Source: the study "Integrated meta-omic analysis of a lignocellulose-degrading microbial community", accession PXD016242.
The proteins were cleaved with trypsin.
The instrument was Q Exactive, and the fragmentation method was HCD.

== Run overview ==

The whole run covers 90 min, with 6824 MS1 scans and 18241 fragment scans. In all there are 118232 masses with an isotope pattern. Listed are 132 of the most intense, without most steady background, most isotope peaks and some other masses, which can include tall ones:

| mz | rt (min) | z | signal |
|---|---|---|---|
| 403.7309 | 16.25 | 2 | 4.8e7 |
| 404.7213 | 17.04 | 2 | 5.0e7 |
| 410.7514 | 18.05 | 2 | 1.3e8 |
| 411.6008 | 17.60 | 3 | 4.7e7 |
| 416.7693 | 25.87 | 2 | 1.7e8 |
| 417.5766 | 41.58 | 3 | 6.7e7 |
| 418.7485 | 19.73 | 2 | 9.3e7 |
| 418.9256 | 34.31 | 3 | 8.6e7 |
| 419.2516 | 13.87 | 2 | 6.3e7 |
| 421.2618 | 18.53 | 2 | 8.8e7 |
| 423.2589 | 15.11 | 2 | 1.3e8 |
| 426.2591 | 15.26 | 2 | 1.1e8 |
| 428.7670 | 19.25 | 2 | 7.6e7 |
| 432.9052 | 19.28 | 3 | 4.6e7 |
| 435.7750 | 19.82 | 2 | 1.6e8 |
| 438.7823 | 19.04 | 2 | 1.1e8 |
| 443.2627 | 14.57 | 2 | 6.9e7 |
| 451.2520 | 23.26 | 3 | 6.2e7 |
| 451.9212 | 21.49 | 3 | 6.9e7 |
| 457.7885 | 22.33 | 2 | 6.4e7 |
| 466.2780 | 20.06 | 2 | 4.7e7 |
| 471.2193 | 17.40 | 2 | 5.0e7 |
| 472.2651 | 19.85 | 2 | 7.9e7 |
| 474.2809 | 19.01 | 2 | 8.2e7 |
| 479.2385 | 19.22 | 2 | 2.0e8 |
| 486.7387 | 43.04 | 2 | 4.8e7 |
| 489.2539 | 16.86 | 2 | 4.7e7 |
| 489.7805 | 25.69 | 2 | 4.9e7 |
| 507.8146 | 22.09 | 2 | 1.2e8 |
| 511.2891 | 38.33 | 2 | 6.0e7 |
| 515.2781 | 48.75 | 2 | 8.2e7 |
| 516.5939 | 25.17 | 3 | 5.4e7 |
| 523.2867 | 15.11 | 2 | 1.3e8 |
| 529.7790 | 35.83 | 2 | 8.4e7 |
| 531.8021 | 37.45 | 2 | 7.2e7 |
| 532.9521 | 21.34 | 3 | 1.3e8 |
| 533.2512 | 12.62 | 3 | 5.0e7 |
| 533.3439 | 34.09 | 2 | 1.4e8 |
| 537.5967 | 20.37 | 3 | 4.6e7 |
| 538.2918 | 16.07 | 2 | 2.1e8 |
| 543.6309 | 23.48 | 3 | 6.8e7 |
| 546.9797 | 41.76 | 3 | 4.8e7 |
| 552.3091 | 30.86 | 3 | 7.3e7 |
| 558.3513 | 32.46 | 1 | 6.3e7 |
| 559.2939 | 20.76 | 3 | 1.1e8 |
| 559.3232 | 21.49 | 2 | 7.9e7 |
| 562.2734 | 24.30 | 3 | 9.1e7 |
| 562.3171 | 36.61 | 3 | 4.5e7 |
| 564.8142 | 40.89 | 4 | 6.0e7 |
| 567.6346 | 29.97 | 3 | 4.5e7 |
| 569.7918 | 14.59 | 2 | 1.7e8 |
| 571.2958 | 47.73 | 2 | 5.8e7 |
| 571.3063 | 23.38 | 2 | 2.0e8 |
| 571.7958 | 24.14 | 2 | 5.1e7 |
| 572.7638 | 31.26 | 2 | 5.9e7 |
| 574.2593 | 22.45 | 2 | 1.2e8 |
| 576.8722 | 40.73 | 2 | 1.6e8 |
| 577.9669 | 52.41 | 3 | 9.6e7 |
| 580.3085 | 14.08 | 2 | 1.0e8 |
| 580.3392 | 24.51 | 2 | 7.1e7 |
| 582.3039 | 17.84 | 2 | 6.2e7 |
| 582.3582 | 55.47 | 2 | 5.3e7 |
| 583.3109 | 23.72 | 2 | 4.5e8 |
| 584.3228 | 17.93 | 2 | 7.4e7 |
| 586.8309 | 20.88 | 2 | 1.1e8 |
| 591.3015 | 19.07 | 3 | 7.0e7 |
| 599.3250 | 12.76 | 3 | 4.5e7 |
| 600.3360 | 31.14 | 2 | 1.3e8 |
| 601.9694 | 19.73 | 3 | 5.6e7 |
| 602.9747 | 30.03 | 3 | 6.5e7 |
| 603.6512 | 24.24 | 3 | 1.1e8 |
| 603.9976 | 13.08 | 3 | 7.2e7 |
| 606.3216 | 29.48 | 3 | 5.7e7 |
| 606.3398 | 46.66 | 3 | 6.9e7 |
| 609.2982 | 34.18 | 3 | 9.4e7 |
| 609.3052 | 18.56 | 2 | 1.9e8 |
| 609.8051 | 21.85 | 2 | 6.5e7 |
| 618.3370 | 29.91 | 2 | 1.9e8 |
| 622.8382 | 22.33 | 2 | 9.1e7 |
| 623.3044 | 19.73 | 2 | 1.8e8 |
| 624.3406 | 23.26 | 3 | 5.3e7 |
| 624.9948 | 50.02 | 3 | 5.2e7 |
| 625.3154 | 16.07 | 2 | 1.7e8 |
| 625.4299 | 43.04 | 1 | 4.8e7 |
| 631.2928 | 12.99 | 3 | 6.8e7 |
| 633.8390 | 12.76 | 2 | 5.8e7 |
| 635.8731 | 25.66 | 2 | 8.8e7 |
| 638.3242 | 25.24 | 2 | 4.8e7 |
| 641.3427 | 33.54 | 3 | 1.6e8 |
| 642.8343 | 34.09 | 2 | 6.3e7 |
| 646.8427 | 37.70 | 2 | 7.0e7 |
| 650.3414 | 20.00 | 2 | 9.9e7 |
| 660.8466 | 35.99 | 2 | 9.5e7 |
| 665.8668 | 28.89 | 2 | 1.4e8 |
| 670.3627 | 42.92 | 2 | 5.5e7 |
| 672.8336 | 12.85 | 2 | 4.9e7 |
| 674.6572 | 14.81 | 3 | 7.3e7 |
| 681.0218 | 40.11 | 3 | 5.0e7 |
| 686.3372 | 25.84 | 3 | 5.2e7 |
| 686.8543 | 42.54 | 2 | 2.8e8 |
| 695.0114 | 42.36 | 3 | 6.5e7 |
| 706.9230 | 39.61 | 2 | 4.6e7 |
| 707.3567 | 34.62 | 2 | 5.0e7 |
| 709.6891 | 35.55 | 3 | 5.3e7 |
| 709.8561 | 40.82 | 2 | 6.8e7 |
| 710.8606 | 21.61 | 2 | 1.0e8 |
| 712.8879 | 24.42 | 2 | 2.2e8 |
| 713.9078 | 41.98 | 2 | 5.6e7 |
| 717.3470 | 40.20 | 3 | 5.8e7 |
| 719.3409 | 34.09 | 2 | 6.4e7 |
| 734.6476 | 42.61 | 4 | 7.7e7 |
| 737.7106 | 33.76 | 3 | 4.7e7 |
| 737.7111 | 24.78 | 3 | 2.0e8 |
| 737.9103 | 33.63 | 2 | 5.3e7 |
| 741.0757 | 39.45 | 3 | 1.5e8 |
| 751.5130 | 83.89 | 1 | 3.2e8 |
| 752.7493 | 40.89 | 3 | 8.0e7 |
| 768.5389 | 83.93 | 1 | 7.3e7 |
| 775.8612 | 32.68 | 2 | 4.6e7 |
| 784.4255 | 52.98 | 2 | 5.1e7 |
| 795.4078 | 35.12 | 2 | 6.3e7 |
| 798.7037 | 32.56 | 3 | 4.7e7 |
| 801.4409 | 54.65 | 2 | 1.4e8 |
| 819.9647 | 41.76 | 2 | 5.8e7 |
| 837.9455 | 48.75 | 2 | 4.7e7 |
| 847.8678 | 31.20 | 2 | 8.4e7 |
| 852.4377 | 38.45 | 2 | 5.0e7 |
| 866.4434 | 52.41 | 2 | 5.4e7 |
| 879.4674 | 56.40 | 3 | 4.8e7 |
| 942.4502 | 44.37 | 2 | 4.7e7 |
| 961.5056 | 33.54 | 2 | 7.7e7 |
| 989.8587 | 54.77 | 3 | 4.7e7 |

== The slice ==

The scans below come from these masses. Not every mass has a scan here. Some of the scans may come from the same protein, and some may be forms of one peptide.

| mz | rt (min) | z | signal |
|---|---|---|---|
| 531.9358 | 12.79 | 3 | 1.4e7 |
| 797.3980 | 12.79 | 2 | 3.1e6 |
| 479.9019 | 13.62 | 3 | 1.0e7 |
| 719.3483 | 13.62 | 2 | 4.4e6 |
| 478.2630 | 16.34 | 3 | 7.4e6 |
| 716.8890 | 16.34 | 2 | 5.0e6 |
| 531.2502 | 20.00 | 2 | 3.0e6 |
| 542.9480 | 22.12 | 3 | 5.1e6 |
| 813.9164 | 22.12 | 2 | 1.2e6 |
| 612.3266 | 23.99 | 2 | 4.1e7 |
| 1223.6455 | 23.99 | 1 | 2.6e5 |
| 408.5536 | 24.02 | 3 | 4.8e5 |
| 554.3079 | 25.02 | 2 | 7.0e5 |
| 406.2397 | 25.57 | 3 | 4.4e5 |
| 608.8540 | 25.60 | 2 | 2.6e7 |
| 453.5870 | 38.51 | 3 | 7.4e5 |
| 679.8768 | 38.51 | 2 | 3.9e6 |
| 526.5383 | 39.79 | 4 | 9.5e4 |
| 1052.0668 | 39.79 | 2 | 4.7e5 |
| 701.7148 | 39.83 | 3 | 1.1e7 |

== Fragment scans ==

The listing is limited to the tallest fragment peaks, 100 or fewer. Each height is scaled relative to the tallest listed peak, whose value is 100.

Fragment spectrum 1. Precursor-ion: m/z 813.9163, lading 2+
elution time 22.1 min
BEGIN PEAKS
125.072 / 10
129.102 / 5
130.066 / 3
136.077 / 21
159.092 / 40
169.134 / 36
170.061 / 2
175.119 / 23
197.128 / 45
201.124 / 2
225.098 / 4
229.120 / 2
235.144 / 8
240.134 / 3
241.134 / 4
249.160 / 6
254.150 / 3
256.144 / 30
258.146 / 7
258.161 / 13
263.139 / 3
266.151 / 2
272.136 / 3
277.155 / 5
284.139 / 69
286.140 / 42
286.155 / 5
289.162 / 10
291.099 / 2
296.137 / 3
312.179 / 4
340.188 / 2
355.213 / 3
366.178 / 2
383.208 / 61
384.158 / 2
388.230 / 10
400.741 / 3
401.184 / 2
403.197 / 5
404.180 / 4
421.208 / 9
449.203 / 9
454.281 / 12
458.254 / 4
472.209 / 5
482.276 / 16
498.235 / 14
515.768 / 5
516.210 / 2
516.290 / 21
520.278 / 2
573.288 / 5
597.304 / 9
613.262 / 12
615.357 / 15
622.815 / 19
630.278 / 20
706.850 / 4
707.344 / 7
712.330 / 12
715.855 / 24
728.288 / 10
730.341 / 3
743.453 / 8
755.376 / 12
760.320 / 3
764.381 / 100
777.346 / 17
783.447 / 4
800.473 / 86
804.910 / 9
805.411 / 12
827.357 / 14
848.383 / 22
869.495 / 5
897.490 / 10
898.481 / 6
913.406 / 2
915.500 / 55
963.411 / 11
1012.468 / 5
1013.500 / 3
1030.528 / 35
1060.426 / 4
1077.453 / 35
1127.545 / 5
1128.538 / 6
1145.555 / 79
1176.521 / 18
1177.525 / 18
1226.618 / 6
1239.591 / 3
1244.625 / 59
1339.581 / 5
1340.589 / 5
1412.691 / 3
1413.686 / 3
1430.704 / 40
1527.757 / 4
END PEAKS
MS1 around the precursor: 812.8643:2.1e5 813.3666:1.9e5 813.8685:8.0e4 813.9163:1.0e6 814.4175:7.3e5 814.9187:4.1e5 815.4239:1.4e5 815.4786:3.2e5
What each peak is:
175.12,y1 +R
289.16,y2 +N
388.23,y3 +V
516.29,y4 +Q
615.36,y5 +V
743.45,y6 +K
800.47,y7 +G
400.74,y7++
915.50,y8 +N[+0.9840]
458.25,y8++
1030.53,y9 +D
515.77,y9++
1145.56,y10 +D
1244.63,y11 +V
622.82,y11++
1430.70,y12 +W
715.86,y12++
1527.76,y13 +P
764.38,y13++
197.13,b2 +VP
383.21,b3 +W
482.28,b4 +V
597.30,b5 +D
712.33,b6 +D
827.36,b7 +N[+0.9840]
1012.47,b9 +GK
1239.59,b11 +VQ
272.14,y2-NH3
783.45,y7-NH3
898.48,y8-NH3
1013.50,y9-NH3
1127.55,y10-H2O
1128.54,y10-NH3
1226.62,y11-H2O
1412.69,y12-H2O
1413.69,y12-NH3
706.85,y12-H2O++
707.34,y12-NH3++
755.38,y13-H2O++
169.13,a2
355.21,a3
454.28,a4
804.91,precursor-H2O++
256.14,internal PW-CO
258.16,internal WV-CO
284.14,internal PW
286.16,internal WV
401.18,internal WVD
498.24,internal PWVD
516.21,internal WVDD
613.26,internal PWVDD
728.29,internal PWVDDN[+0.9840]
159.09,immonium W
805.41,precursor-H2O++ M+1
Rank 1: VPWVDDN[+0.9840]GKVQVNR 0.99

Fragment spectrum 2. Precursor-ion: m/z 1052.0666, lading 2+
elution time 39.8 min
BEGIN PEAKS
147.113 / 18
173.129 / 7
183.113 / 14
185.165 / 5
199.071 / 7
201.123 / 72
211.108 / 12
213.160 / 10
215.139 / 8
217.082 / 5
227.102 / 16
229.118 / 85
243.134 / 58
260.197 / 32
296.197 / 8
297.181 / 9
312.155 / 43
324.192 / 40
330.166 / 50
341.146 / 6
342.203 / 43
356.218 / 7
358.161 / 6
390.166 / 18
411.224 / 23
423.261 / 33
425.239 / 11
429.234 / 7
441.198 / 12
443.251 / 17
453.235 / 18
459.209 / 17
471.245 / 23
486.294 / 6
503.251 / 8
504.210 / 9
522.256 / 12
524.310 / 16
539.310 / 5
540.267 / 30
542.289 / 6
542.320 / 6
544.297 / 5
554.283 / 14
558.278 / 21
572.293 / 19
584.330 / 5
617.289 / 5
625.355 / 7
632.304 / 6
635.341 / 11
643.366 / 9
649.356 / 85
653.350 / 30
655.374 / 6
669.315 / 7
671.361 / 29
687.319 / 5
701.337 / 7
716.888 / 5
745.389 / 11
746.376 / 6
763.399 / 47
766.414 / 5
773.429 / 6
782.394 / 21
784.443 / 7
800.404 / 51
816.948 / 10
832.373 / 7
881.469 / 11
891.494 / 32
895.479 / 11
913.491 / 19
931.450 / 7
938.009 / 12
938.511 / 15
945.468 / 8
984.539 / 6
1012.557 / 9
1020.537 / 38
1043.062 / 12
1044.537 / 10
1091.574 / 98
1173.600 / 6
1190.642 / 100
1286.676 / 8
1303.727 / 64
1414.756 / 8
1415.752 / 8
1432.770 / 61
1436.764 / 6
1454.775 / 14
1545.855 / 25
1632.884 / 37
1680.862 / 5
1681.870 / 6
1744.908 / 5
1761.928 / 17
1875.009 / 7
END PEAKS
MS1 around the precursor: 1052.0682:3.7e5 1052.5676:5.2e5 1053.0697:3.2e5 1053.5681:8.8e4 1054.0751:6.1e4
What each peak is:
147.11,y1 +K
260.20,y2 +L
423.26,y3 +Y
649.36,y5 +PE
763.40,y6 +N
891.49,y7 +K
1020.54,y8 +E
1091.57,y9 +A
1190.64,y10 +V
1303.73,y11 +I
1432.77,y12 +E
716.89,y12++
1545.86,y13 +L
773.43,y13++
1632.88,y14 +S
816.95,y14++
1761.93,y15 +E
881.47,y15++
1875.01,y16 +L
938.01,y16++
229.12,b2 +EV
342.20,b3 +L
471.25,b4 +E
558.28,b5 +S
671.36,b6 +L
800.40,b7 +E
913.49,b8 +I
1012.56,b9 +V
1454.78,b13
1680.86,b15 +PE
745.39,y6-H2O
746.38,y6-NH3
643.37,y11-H2O++
1414.76,y12-H2O
1415.75,y12-NH3
1744.91,y15-NH3
211.11,b2-H2O
324.19,b3-H2O
453.24,b4-H2O
540.27,b5-H2O
653.35,b6-H2O
782.39,b7-H2O
895.48,b8-H2O
1436.76,b13-H2O
201.12,a2
443.25,a4
1043.06,precursor-H2O++
185.17,internal VL-CO
199.07,internal ES-H2O
213.16,internal VL
215.14,internal LE-CO
217.08,internal ES
227.10,internal PE
243.13,internal LE
312.16,internal LES-H2O
330.17,internal LES
341.15,internal NPE
356.22,internal LEI
390.17,internal PEY
429.23,internal VLES
459.21,internal ESLE
503.25,internal PEYL
504.21,internal NPEY
938.51,y16++ M+1
1681.87,b15 M+1
Rank 1: EVLESLEIVAEKNPEYLK 0.99

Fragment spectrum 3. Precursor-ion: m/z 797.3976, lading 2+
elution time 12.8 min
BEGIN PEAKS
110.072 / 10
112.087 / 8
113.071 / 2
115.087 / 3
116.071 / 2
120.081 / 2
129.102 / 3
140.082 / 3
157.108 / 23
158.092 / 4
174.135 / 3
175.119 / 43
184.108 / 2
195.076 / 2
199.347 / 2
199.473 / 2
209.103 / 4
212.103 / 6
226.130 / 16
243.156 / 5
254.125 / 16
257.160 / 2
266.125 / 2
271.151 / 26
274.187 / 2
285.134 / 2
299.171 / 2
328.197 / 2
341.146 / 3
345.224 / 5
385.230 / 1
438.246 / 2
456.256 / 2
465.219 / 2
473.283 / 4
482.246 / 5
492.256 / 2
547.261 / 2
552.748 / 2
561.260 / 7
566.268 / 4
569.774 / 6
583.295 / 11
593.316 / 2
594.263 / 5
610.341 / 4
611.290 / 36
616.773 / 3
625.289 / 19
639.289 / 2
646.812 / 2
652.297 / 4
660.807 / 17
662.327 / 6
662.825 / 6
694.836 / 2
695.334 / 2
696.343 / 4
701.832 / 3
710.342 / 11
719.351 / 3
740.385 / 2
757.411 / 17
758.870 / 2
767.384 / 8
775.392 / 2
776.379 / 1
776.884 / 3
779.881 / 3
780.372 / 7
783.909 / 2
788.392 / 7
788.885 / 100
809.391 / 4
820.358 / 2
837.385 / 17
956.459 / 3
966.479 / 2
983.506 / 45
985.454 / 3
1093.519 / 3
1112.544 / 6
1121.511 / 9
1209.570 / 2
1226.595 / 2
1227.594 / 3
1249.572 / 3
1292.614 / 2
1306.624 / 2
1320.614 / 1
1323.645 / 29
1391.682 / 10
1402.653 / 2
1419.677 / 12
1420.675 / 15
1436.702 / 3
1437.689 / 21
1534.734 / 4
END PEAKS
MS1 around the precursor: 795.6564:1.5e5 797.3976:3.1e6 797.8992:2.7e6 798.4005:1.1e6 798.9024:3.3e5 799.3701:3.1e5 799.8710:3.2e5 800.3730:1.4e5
What each peak is:
175.12,y1 +R
274.19,y2 +V
345.22,y3 +A
473.28,y4 +Q
610.34,y5 +H
757.41,y6 +F
983.51,y8 +PE
492.26,y8++
1112.54,y9 +E
1226.60,y10 +N
1323.65,y11 +P
662.33,y11++
1437.69,y12 +N
719.35,y12++
271.15,b2 +RN
482.25,b4 +PN
611.29,b5 +E
837.39,b7 +PE
1121.51,b9 +FH
561.26,b9++
1249.57,b10 +Q
625.29,b10++
1320.61,b11 +A
660.81,b11++
1419.68,b12 +V
710.34,b12++
157.11,y1-H2O
158.09,y1-NH3
257.16,y2-NH3
328.20,y3-NH3
456.26,y4-NH3
593.32,y5-NH3
740.39,y6-NH3
966.48,y8-NH3
1209.57,y10-NH3
1306.62,y11-NH3
254.13,b2-NH3
465.22,b4-NH3
594.26,b5-NH3
820.36,b7-NH3
552.75,b9-NH3++
616.77,b10-NH3++
652.30,b11-NH3++
1402.65,b12-NH3
701.83,b12-NH3++
243.16,a2
583.30,a5
809.39,a7
1093.52,a9
1292.61,a11
1391.68,a12
788.39,precursor-H2O++
788.89,precursor-NH3++
184.11,internal NP-CO
212.10,internal NP
266.13,internal HQ
285.13,internal FH
299.17,internal QAV
341.15,internal PNE
639.29,internal PEFHQ
110.07,immonium H
112.09,immonium R-NH3
120.08,immonium F
662.83,y11++ M+1
1227.59,y10 M+1
1420.68,b12 M+1
Rank 1: RNPNEPEFHQAVR 0.99

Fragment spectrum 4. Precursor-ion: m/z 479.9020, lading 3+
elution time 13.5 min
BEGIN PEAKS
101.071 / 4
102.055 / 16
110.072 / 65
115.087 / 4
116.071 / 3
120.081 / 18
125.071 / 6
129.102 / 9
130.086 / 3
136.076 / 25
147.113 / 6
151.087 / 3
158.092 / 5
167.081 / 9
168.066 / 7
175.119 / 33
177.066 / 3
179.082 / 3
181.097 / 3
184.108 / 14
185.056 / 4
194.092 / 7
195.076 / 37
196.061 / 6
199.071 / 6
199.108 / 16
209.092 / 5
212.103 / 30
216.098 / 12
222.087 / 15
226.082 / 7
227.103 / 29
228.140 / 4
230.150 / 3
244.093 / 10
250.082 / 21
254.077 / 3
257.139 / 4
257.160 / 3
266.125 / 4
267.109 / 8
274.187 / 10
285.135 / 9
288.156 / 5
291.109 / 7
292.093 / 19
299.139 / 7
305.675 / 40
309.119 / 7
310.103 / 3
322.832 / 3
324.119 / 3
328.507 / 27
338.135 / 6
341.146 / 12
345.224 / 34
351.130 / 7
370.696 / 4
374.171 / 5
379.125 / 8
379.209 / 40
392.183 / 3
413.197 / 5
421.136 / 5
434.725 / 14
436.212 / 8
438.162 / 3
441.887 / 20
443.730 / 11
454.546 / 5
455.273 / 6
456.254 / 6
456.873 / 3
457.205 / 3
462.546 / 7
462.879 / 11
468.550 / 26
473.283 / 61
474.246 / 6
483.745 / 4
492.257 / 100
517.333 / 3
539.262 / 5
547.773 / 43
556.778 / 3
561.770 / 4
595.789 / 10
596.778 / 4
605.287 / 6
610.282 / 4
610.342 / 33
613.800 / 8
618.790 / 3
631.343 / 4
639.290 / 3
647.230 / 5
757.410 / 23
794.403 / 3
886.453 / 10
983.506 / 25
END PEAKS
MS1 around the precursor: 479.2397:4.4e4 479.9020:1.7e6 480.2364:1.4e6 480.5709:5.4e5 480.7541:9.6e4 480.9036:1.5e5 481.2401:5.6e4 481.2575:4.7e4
Against scan 3, the neutral mass is about 156.10 Da lighter. The peaks in common include scan 3's y1, y2, y3, y4, y5, y6, y8 and y8++.
What each peak is:
175.12,y1 +R
274.19,y2 +V
345.22,y3 +A
473.28,y4 +Q
610.34,y5 +H
305.68,y5++
757.41,y6 +F
379.21,y6++
886.45,y7 +E
443.73,y7++
983.51,y8 +P
492.26,y8++
556.78,y9++ +E
613.80,y10++ +N
441.89,y11+++ +P
212.10,b2 +NP
158.09,y1-NH3
257.16,y2-NH3
455.27,y4-H2O
456.25,y4-NH3
370.70,y6-NH3++
434.73,y7-H2O++
483.75,y8-NH3++
547.77,y9-H2O++
605.29,y10-NH3++
194.09,b2-H2O
195.08,b2-NH3
309.12,b3-NH3
438.16,b4-NH3
184.11,a2
199.11,internal EP-CO
209.09,internal EP-H2O
216.10,internal NE-CO
226.08,internal NE-H2O
227.10,internal EP
244.09,internal NE
257.14,internal FH-CO
266.13,internal HQ
285.14,internal FH
341.15,internal PNE
374.17,internal PEF
639.29,internal PEFHQ
101.07,immonium Q
102.06,immonium E
110.07,immonium H
120.08,immonium F
Rank 1: NPNEPEFHQAVR 0.99

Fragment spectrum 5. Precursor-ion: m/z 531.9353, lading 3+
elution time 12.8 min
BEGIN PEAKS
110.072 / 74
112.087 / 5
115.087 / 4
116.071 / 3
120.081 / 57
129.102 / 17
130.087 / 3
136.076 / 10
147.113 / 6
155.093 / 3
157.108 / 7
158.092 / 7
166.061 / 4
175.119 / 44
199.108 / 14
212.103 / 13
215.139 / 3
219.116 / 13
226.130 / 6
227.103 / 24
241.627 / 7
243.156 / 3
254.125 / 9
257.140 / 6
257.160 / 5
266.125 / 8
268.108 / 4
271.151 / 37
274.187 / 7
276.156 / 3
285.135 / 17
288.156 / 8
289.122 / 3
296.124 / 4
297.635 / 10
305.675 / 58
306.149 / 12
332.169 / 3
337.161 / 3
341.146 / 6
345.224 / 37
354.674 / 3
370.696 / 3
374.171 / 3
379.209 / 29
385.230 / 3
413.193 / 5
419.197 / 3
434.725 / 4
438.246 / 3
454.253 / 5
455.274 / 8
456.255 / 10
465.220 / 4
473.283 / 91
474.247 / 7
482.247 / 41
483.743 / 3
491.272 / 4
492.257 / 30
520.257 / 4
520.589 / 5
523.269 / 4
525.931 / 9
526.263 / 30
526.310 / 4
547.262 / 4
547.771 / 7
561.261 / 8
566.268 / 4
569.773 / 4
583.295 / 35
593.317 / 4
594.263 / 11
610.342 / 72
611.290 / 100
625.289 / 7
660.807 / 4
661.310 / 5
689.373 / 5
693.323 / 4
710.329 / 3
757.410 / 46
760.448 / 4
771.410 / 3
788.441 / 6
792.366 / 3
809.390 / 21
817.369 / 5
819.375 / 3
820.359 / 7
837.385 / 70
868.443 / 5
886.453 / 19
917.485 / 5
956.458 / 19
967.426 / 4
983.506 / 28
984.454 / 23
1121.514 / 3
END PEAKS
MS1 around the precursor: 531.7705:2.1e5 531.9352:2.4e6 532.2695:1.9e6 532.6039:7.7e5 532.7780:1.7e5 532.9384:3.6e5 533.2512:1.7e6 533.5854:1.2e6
Same neutral mass as scan 3, in a different charge state and at about the same time. Recurring here: scan 3's y1, y2, y3, y4, y5, y6, y8 and y8++.
What each peak is:
175.12,y1 +R
274.19,y2 +V
345.22,y3 +A
473.28,y4 +Q
610.34,y5 +H
305.68,y5++
757.41,y6 +F
379.21,y6++
886.45,y7 +E
983.51,y8 +P
492.26,y8++
271.15,b2 +RN
482.25,b4 +PN
241.63,b4++
611.29,b5 +E
306.15,b5++
354.67,b6++ +P
837.39,b7 +E
419.20,b7++
984.45,b8 +F
1121.51,b9 +H
561.26,b9++
625.29,b10++ +Q
660.81,b11++ +A
157.11,y1-H2O
158.09,y1-NH3
257.16,y2-NH3
455.27,y4-H2O
456.26,y4-NH3
593.32,y5-NH3
370.70,y6-NH3++
868.44,y7-H2O
434.73,y7-H2O++
483.74,y8-NH3++
547.77,y9-H2O++
254.13,b2-NH3
465.22,b4-NH3
594.26,b5-NH3
297.64,b5-NH3++
819.38,b7-H2O
820.36,b7-NH3
967.43,b8-NH3
243.16,a2
454.25,a4
583.30,a5
809.39,a7
956.46,a8
525.93,precursor-H2O+++
526.26,precursor-NH3+++
199.11,internal EP-CO
212.10,internal NP
227.10,internal EP
257.14,internal FH-CO
266.13,internal HQ
285.14,internal FH
337.16,internal HQA
341.15,internal PNE
374.17,internal PEF
413.19,internal FHQ
710.33,internal PEFHQA
110.07,immonium H
112.09,immonium R-NH3
120.08,immonium F
661.31,b11++ M+1
Rank 1: RNPNEPEFHQAVR 0.99

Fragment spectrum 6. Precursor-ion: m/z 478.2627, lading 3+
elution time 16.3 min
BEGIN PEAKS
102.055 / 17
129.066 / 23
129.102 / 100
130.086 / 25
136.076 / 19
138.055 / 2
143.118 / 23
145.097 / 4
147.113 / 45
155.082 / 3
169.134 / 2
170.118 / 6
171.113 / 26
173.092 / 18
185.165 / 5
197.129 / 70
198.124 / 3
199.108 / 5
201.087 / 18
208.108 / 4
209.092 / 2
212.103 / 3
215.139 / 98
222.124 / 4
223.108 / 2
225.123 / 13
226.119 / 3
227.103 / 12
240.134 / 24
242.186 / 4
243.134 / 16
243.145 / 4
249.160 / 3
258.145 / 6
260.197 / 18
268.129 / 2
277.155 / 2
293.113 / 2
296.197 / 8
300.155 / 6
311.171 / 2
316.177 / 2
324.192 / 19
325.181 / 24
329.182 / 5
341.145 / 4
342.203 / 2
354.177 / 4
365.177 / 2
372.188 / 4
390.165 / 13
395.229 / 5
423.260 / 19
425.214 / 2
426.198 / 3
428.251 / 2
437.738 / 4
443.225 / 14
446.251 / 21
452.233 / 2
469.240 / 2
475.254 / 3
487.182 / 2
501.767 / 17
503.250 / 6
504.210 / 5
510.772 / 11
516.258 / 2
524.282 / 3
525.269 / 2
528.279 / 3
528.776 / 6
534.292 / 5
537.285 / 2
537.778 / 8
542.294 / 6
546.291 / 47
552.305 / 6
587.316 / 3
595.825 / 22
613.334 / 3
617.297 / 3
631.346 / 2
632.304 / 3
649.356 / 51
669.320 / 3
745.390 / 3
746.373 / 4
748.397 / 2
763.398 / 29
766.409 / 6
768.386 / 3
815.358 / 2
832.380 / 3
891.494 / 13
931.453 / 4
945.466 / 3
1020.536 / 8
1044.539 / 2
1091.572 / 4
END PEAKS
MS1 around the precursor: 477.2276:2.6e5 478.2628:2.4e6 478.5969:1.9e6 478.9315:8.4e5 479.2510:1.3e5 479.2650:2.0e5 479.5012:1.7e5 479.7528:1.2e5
Against scan 2, the neutral mass is about 670.35 Da lighter. The peaks in common include that scan's y1, y2, y3, y5, y6, y7, y8 and y9. Moved by the same mass, divided by the ion's charge: that scan's b8 to 243.13 (b2 here), b9 to 342.20 (b3 here), y15++ to 546.29 (y9++ here).
What each peak is:
147.11,y1 +K
260.20,y2 +L
423.26,y3 +Y
552.31,y4 +E
649.36,y5 +P
325.18,y5++
763.40,y6 +N
891.49,y7 +K
446.25,y7++
1020.54,y8 +E
510.77,y8++
1091.57,y9 +A
546.29,y9++
595.83,y10++ +V
243.13,b2 +EI
342.20,b3 +V
129.10,y1-H2O
130.09,y1-NH3
242.19,y2-H2O
534.29,y4-H2O
631.35,y5-H2O
316.18,y5-H2O++
745.39,y6-H2O
746.37,y6-NH3
437.74,y7-NH3++
501.77,y8-H2O++
537.29,y9-H2O++
537.78,y9-NH3++
587.32,y10-NH3++
225.12,b2-H2O
324.19,b3-H2O
395.23,b4-H2O
766.41,b7-H2O
102.06,a1
215.14,a2
143.12,internal VA-CO
171.11,internal VA
173.09,internal AE-CO
199.11,internal PE-CO
201.09,internal AE
209.09,internal PE-H2O
212.10,internal NP
227.10,internal PE
240.13,internal EK-H2O
243.15,internal KN
249.16,internal YL-CO
258.15,internal EK
277.16,internal YL
293.11,internal EY
300.16,internal VAE
311.17,internal AEK-H2O
329.18,internal AEK
341.15,internal NPE
354.18,internal EKN-H2O
372.19,internal EKN
390.17,internal PEY
428.25,internal VAEK
443.23,internal AEKN
469.24,internal EKNP
503.25,internal PEYL
504.21,internal NPEY
136.08,immonium Y
Rank 1: EIVAEKNPEYLK 0.99

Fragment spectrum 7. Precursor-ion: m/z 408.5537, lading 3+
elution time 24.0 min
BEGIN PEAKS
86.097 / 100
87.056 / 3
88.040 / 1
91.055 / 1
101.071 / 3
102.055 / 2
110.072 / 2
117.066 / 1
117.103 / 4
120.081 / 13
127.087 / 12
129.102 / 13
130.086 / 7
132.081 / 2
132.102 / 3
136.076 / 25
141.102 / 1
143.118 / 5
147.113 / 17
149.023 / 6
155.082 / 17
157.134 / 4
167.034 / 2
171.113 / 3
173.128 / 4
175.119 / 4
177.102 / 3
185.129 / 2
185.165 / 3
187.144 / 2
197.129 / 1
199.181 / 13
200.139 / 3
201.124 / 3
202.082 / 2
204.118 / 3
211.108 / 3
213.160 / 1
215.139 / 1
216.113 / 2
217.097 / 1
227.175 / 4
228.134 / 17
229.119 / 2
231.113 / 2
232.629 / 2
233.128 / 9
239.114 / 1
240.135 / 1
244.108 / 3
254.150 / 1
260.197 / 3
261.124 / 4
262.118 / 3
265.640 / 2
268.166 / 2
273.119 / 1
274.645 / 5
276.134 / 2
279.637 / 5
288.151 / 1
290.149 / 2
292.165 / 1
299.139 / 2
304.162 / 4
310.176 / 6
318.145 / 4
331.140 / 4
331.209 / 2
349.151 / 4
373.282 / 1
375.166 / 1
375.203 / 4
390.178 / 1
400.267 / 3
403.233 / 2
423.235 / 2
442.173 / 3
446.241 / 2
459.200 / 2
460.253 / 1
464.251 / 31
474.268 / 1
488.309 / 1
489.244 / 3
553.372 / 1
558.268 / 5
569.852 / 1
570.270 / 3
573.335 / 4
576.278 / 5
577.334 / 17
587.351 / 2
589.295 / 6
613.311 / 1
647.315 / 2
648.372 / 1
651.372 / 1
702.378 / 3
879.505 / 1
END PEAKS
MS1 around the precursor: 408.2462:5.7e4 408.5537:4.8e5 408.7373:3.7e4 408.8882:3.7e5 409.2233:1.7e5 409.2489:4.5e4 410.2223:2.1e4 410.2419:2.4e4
What each peak is:
147.11,y1 +K
310.18,y2 +Y
204.12,y3++ +P
464.25,y4 +G
232.63,y4++
577.33,y5 +I
648.37,y6 +A
228.13,b2 +VQ
375.20,b3 +F
489.24,b4 +N
576.28,b5 +S
647.32,b6 +A
129.10,y1-H2O
130.09,y1-NH3
292.17,y2-H2O
446.24,y4-H2O
211.11,b2-NH3
558.27,b5-H2O
200.14,a2
127.09,internal GP-CO
143.12,internal IG-CO
155.08,internal GP
157.13,internal AI-CO
171.11,internal IG
185.13,internal AI
202.08,internal NS
233.13,internal PY-CO
261.12,internal PY
262.12,internal FN
268.17,internal IGP
273.12,internal NSA
276.13,internal QF
318.15,internal GPY
331.14,internal FNS-H2O
349.15,internal FNS
390.18,internal QFN
86.10,immonium L/I
87.06,immonium N
101.07,immonium Q
120.08,immonium F
136.08,immonium Y
Rank 1: VQFNSAIGPYK 0.99

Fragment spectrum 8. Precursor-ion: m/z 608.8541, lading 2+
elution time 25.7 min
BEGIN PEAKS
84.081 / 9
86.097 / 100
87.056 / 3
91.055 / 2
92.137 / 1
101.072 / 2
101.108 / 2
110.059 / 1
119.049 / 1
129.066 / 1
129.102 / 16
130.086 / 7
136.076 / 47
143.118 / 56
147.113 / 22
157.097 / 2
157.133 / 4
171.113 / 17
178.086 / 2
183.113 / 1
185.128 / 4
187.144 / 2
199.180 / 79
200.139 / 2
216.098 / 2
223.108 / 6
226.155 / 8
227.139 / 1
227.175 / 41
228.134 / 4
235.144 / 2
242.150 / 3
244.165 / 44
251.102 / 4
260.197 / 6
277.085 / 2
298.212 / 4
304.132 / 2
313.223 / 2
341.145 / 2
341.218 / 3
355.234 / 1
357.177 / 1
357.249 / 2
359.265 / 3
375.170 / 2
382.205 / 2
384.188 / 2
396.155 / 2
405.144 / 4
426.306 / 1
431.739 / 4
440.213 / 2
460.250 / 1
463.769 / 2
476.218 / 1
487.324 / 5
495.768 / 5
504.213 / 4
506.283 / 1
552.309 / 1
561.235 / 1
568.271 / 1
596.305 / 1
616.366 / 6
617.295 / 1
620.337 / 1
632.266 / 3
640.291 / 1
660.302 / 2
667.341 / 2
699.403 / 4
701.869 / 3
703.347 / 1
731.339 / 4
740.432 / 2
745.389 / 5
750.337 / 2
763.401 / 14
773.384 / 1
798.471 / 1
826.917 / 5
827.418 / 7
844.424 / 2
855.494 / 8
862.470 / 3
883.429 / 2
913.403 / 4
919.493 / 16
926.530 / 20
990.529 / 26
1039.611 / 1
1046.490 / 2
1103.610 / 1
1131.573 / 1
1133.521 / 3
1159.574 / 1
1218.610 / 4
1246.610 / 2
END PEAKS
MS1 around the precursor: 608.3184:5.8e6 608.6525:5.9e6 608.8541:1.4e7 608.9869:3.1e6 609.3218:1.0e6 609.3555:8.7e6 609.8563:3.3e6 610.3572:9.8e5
What each peak is:
147.11,y1 +K
260.20,y2 +I
359.27,y3 +V
487.32,y4 +Q
616.37,y5 +E
763.40,y6 +M[+15.9949]
382.21,y6++
862.47,y7 +V
431.74,y7++
919.49,y8 +G
460.25,y8++
990.53,y9 +A
495.77,y9++
1103.61,y10 +L
552.31,y10++
227.18,b2 +LL
298.21,b3 +A
355.23,b4 +G
129.10,y1-H2O
130.09,y1-NH3
699.40,y6-CH4SO
745.39,y6-H2O
798.47,y7-CH4SO
855.49,y8-CH4SO
926.53,y9-CH4SO
463.77,y9-CH4SO++
1039.61,y10-CH4SO
199.18,a2
129.07,internal AG
157.10,internal GV
157.13,internal LA-CO
185.13,internal LA
200.14,internal QV-CO
228.13,internal QV
242.15,internal LAG
277.09,internal M[+15.9949]E
304.13,internal GVM[+15.9949]
341.22,internal QVI
357.18,internal EQV
375.17,internal AGVM[+15.9949]
405.14,internal M[+15.9949]EQ
504.21,internal VM[+15.9949]EQ
84.08,immonium K-NH3
86.10,immonium L/I
101.07,immonium Q
101.11,immonium K
Rank 1: LLAGVM[+15.9949]EQVIK 0.99

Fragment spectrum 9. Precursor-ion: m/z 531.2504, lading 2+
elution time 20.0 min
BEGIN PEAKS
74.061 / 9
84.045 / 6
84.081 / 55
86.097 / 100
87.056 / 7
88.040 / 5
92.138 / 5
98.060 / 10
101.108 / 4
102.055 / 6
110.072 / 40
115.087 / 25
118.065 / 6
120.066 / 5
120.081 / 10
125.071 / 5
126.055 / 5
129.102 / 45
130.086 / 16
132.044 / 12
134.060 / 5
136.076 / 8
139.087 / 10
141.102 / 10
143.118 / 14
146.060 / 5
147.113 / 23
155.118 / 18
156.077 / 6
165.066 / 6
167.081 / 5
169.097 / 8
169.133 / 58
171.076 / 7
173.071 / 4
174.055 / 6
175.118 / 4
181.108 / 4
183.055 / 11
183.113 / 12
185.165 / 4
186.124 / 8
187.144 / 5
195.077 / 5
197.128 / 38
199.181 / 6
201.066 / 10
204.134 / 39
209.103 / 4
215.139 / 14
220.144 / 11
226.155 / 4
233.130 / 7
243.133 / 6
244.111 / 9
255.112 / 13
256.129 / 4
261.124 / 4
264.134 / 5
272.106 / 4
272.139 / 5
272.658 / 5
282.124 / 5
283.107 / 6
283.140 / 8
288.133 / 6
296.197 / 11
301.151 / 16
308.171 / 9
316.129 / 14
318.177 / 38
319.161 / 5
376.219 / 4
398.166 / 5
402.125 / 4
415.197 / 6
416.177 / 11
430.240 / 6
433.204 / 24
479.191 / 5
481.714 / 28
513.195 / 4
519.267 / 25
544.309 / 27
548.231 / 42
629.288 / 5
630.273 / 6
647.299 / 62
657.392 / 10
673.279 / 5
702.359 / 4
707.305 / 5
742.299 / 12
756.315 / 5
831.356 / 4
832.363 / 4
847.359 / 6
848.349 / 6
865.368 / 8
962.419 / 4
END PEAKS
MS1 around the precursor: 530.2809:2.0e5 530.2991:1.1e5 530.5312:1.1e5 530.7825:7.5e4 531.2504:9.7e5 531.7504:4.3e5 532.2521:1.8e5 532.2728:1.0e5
Compared with scan 1, the neutral mass is about 565.33 Da lighter. Shared peaks include that scan's b2. Shifted by that mass, divided by the ion's charge: that scan's y12 to 865.37 (y7 here), y13 to 962.42 (y8 here), y13++ to 481.71 (y8++ here).
What each peak is:
147.11,y1 +K
204.13,y2 +G
318.18,y3 +N
433.20,y4 +D
548.23,y5 +D
647.30,y6 +V
865.37,y7 +W[+31.9898]
962.42,y8 +P
481.71,y8++
197.13,b2 +VP
415.20,b3 +W[+31.9898]
629.29,b5 +VD
129.10,y1-H2O
130.09,y1-NH3
186.12,y2-H2O
301.15,y3-NH3
416.18,y4-NH3
630.27,y6-NH3
847.36,y7-H2O
848.35,y7-NH3
169.13,a2
402.13,internal DDNG
84.08,immonium K-NH3
87.06,immonium N
88.04,immonium D
101.11,immonium K
Rank 1: VPW[+31.9898]VDDNGK 0.90

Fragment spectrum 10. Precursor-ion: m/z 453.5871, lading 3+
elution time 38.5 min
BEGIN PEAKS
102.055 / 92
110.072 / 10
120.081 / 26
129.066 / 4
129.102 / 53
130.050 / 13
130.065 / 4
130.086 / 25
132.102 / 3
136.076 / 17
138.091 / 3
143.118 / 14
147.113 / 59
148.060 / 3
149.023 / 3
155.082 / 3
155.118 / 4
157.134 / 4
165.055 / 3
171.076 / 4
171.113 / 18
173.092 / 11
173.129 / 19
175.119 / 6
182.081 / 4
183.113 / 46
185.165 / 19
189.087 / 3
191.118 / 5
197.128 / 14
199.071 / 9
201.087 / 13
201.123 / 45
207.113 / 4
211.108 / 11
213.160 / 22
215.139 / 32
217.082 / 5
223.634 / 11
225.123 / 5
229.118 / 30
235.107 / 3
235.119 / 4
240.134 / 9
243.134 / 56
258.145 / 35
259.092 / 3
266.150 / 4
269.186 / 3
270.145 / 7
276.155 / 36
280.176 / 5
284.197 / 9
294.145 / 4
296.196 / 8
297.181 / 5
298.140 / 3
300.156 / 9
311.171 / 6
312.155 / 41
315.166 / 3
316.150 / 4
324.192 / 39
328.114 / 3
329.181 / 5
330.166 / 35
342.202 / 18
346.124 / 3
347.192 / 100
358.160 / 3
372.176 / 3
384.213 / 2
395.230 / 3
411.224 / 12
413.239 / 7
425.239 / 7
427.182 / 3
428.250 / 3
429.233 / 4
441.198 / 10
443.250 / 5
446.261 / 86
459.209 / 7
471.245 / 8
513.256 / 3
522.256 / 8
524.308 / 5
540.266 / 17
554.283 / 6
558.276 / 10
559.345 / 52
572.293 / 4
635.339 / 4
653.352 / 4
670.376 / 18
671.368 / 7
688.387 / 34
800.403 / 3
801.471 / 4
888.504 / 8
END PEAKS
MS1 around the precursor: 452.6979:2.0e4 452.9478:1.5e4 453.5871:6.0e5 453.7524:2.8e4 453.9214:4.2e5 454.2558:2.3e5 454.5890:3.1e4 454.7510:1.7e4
Compared with scan 2, the neutral mass is about 744.38 Da lighter. Recurring here: scan 2's b2, b3, b4, b5, b7 and y1. Shifted by that mass: that scan's y8 to 276.16 (y2 here), y9 to 347.19 (y3 here), y10 to 446.26 (y4 here), y11 to 559.35 (y5 here), y12 to 688.39 (y6 here).
What each peak is:
147.11,y1 +K
276.16,y2 +E
347.19,y3 +A
446.26,y4 +V
223.63,y4++
559.35,y5 +I
280.18,y5++
688.39,y6 +E
801.47,y7 +L
888.50,y8 +S
229.12,b2 +EV
342.20,b3 +L
471.25,b4 +E
558.28,b5 +S
800.40,b7 +LE
129.10,y1-H2O
130.09,y1-NH3
258.15,y2-H2O
329.18,y3-H2O
330.17,y3-NH3
428.25,y4-H2O
429.23,y4-NH3
670.38,y6-H2O
211.11,b2-H2O
324.19,b3-H2O
540.27,b5-H2O
653.35,b6-H2O
102.06,a1
201.12,a2
443.25,a4
143.12,internal VA-CO
171.11,internal VA
173.09,internal AE-CO
185.17,internal VL-CO
189.09,internal ES-CO
199.07,internal ES-H2O
201.09,internal AE
213.16,internal VL
215.14,internal LE-CO
217.08,internal ES
225.12,internal LE-H2O
243.13,internal LE
284.20,internal IVA
300.16,internal VAE
413.24,internal EIVA
459.21,internal ESLE
Rank 1: EVLESLEIVAEK 0.99

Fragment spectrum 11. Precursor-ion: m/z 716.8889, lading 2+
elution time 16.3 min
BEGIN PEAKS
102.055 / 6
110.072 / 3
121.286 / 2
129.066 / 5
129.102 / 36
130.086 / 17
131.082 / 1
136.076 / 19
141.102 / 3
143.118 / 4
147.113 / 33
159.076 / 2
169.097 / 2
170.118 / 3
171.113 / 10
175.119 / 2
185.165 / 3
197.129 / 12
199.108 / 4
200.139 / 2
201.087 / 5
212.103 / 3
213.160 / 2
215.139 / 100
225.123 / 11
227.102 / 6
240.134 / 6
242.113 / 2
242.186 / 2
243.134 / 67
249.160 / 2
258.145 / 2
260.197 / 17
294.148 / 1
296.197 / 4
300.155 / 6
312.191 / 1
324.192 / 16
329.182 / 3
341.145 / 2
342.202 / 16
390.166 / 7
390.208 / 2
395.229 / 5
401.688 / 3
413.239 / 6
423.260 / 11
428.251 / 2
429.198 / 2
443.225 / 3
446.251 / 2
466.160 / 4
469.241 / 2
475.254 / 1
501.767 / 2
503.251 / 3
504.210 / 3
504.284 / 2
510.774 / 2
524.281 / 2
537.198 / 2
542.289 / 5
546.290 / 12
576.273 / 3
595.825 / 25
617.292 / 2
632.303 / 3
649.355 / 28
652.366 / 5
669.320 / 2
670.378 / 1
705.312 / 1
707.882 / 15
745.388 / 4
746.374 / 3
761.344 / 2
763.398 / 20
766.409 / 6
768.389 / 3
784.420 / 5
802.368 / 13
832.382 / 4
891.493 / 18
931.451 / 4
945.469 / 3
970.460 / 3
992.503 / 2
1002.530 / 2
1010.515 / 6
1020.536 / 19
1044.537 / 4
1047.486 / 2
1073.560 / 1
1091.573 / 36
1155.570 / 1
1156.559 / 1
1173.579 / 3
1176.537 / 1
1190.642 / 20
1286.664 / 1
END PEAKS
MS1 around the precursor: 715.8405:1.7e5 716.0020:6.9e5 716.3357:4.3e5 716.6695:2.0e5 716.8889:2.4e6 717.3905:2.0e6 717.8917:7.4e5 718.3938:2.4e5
The same neutral mass as scan 6, at another charge and at about the same time. Shared peaks include scan 6's y6, y7, y7++, y8, y8++, y9, y9++ and y10++.
What each peak is:
147.11,y1 +K
260.20,y2 +L
423.26,y3 +Y
649.36,y5 +PE
763.40,y6 +N
891.49,y7 +K
446.25,y7++
1020.54,y8 +E
510.77,y8++
1091.57,y9 +A
546.29,y9++
1190.64,y10 +V
595.83,y10++
652.37,y11++ +I
243.13,b2 +EI
342.20,b3 +V
413.24,b4 +A
670.38,b6 +EK
784.42,b7 +N
1010.52,b9 +PE
1173.58,b10 +Y
1286.66,b11 +L
129.10,y1-H2O
130.09,y1-NH3
242.19,y2-H2O
745.39,y6-H2O
746.37,y6-NH3
1002.53,y8-H2O
501.77,y8-H2O++
1073.56,y9-H2O
225.12,b2-H2O
324.19,b3-H2O
395.23,b4-H2O
766.41,b7-H2O
992.50,b9-H2O
1155.57,b10-H2O
1156.56,b10-NH3
102.06,a1
215.14,a2
707.88,precursor-H2O++
143.12,internal VA-CO
171.11,internal VA
185.17,internal IV-CO
199.11,internal PE-CO
201.09,internal AE
212.10,internal NP
213.16,internal IV
227.10,internal PE
240.13,internal EK-H2O
258.15,internal EK
300.16,internal VAE
329.18,internal AEK
341.15,internal NPE
390.17,internal PEY
428.25,internal VAEK
443.23,internal AEKN
469.24,internal EKNP
503.25,internal PEYL
504.21,internal NPEY
136.08,immonium Y
Rank 1: EIVAEKNPEYLK 0.99

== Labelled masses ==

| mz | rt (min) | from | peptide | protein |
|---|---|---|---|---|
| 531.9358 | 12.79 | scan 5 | RNPNEPEFHQAVR | Glutamate dehydrogenase (A3DCD3) |
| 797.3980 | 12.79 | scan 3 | RNPNEPEFHQAVR | Glutamate dehydrogenase (A3DCD3) |
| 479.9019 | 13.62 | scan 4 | NPNEPEFHQAVR | Glutamate dehydrogenase (A3DCD3) |
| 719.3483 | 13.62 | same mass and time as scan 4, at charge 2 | NPNEPEFHQAVR | Glutamate dehydrogenase (A3DCD3) |
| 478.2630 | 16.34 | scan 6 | EIVAEKNPEYLK | Glutamate dehydrogenase (A3DCD3) |
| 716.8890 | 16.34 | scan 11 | EIVAEKNPEYLK | Glutamate dehydrogenase (A3DCD3) |
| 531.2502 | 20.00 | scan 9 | VPW[+31.9898]VDDNGK | Glutamate dehydrogenase (A3DCD3) |
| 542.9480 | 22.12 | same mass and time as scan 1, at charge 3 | VPWVDDN[+0.9840]GKVQVNR | Glutamate dehydrogenase (A3DCD3) |
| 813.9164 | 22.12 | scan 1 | VPWVDDN[+0.9840]GKVQVNR | Glutamate dehydrogenase (A3DCD3) |
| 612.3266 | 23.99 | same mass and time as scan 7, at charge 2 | VQFNSAIGPYK | Glutamate dehydrogenase (A3DCD3) |
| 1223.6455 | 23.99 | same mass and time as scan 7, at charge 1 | VQFNSAIGPYK | Glutamate dehydrogenase (A3DCD3) |
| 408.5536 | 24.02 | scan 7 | VQFNSAIGPYK | Glutamate dehydrogenase (A3DCD3) |
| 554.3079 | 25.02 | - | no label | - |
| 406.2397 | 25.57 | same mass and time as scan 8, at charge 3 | LLAGVM[+15.9949]EQVIK | Glutamate dehydrogenase (A3DCD3) |
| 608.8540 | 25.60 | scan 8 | LLAGVM[+15.9949]EQVIK | Glutamate dehydrogenase (A3DCD3) |
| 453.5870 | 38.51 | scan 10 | EVLESLEIVAEK | Glutamate dehydrogenase (A3DCD3) |
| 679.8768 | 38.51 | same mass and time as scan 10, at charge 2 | EVLESLEIVAEK | Glutamate dehydrogenase (A3DCD3) |
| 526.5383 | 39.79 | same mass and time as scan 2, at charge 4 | EVLESLEIVAEKNPEYLK | Glutamate dehydrogenase (A3DCD3) |
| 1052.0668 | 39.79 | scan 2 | EVLESLEIVAEKNPEYLK | Glutamate dehydrogenase (A3DCD3) |
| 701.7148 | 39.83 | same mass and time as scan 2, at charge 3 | EVLESLEIVAEKNPEYLK | Glutamate dehydrogenase (A3DCD3) |

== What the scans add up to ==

- Scans 1, 2, 3, 4, 5, 6, 7, 8, 9, 10 and 11: 9 peptides of Glutamate dehydrogenase (Cthe_0374, A3DCD3, Acetivibrio thermocellus). These scans cover residues 3-44, 62-75 and 79-89 of its 444 residues.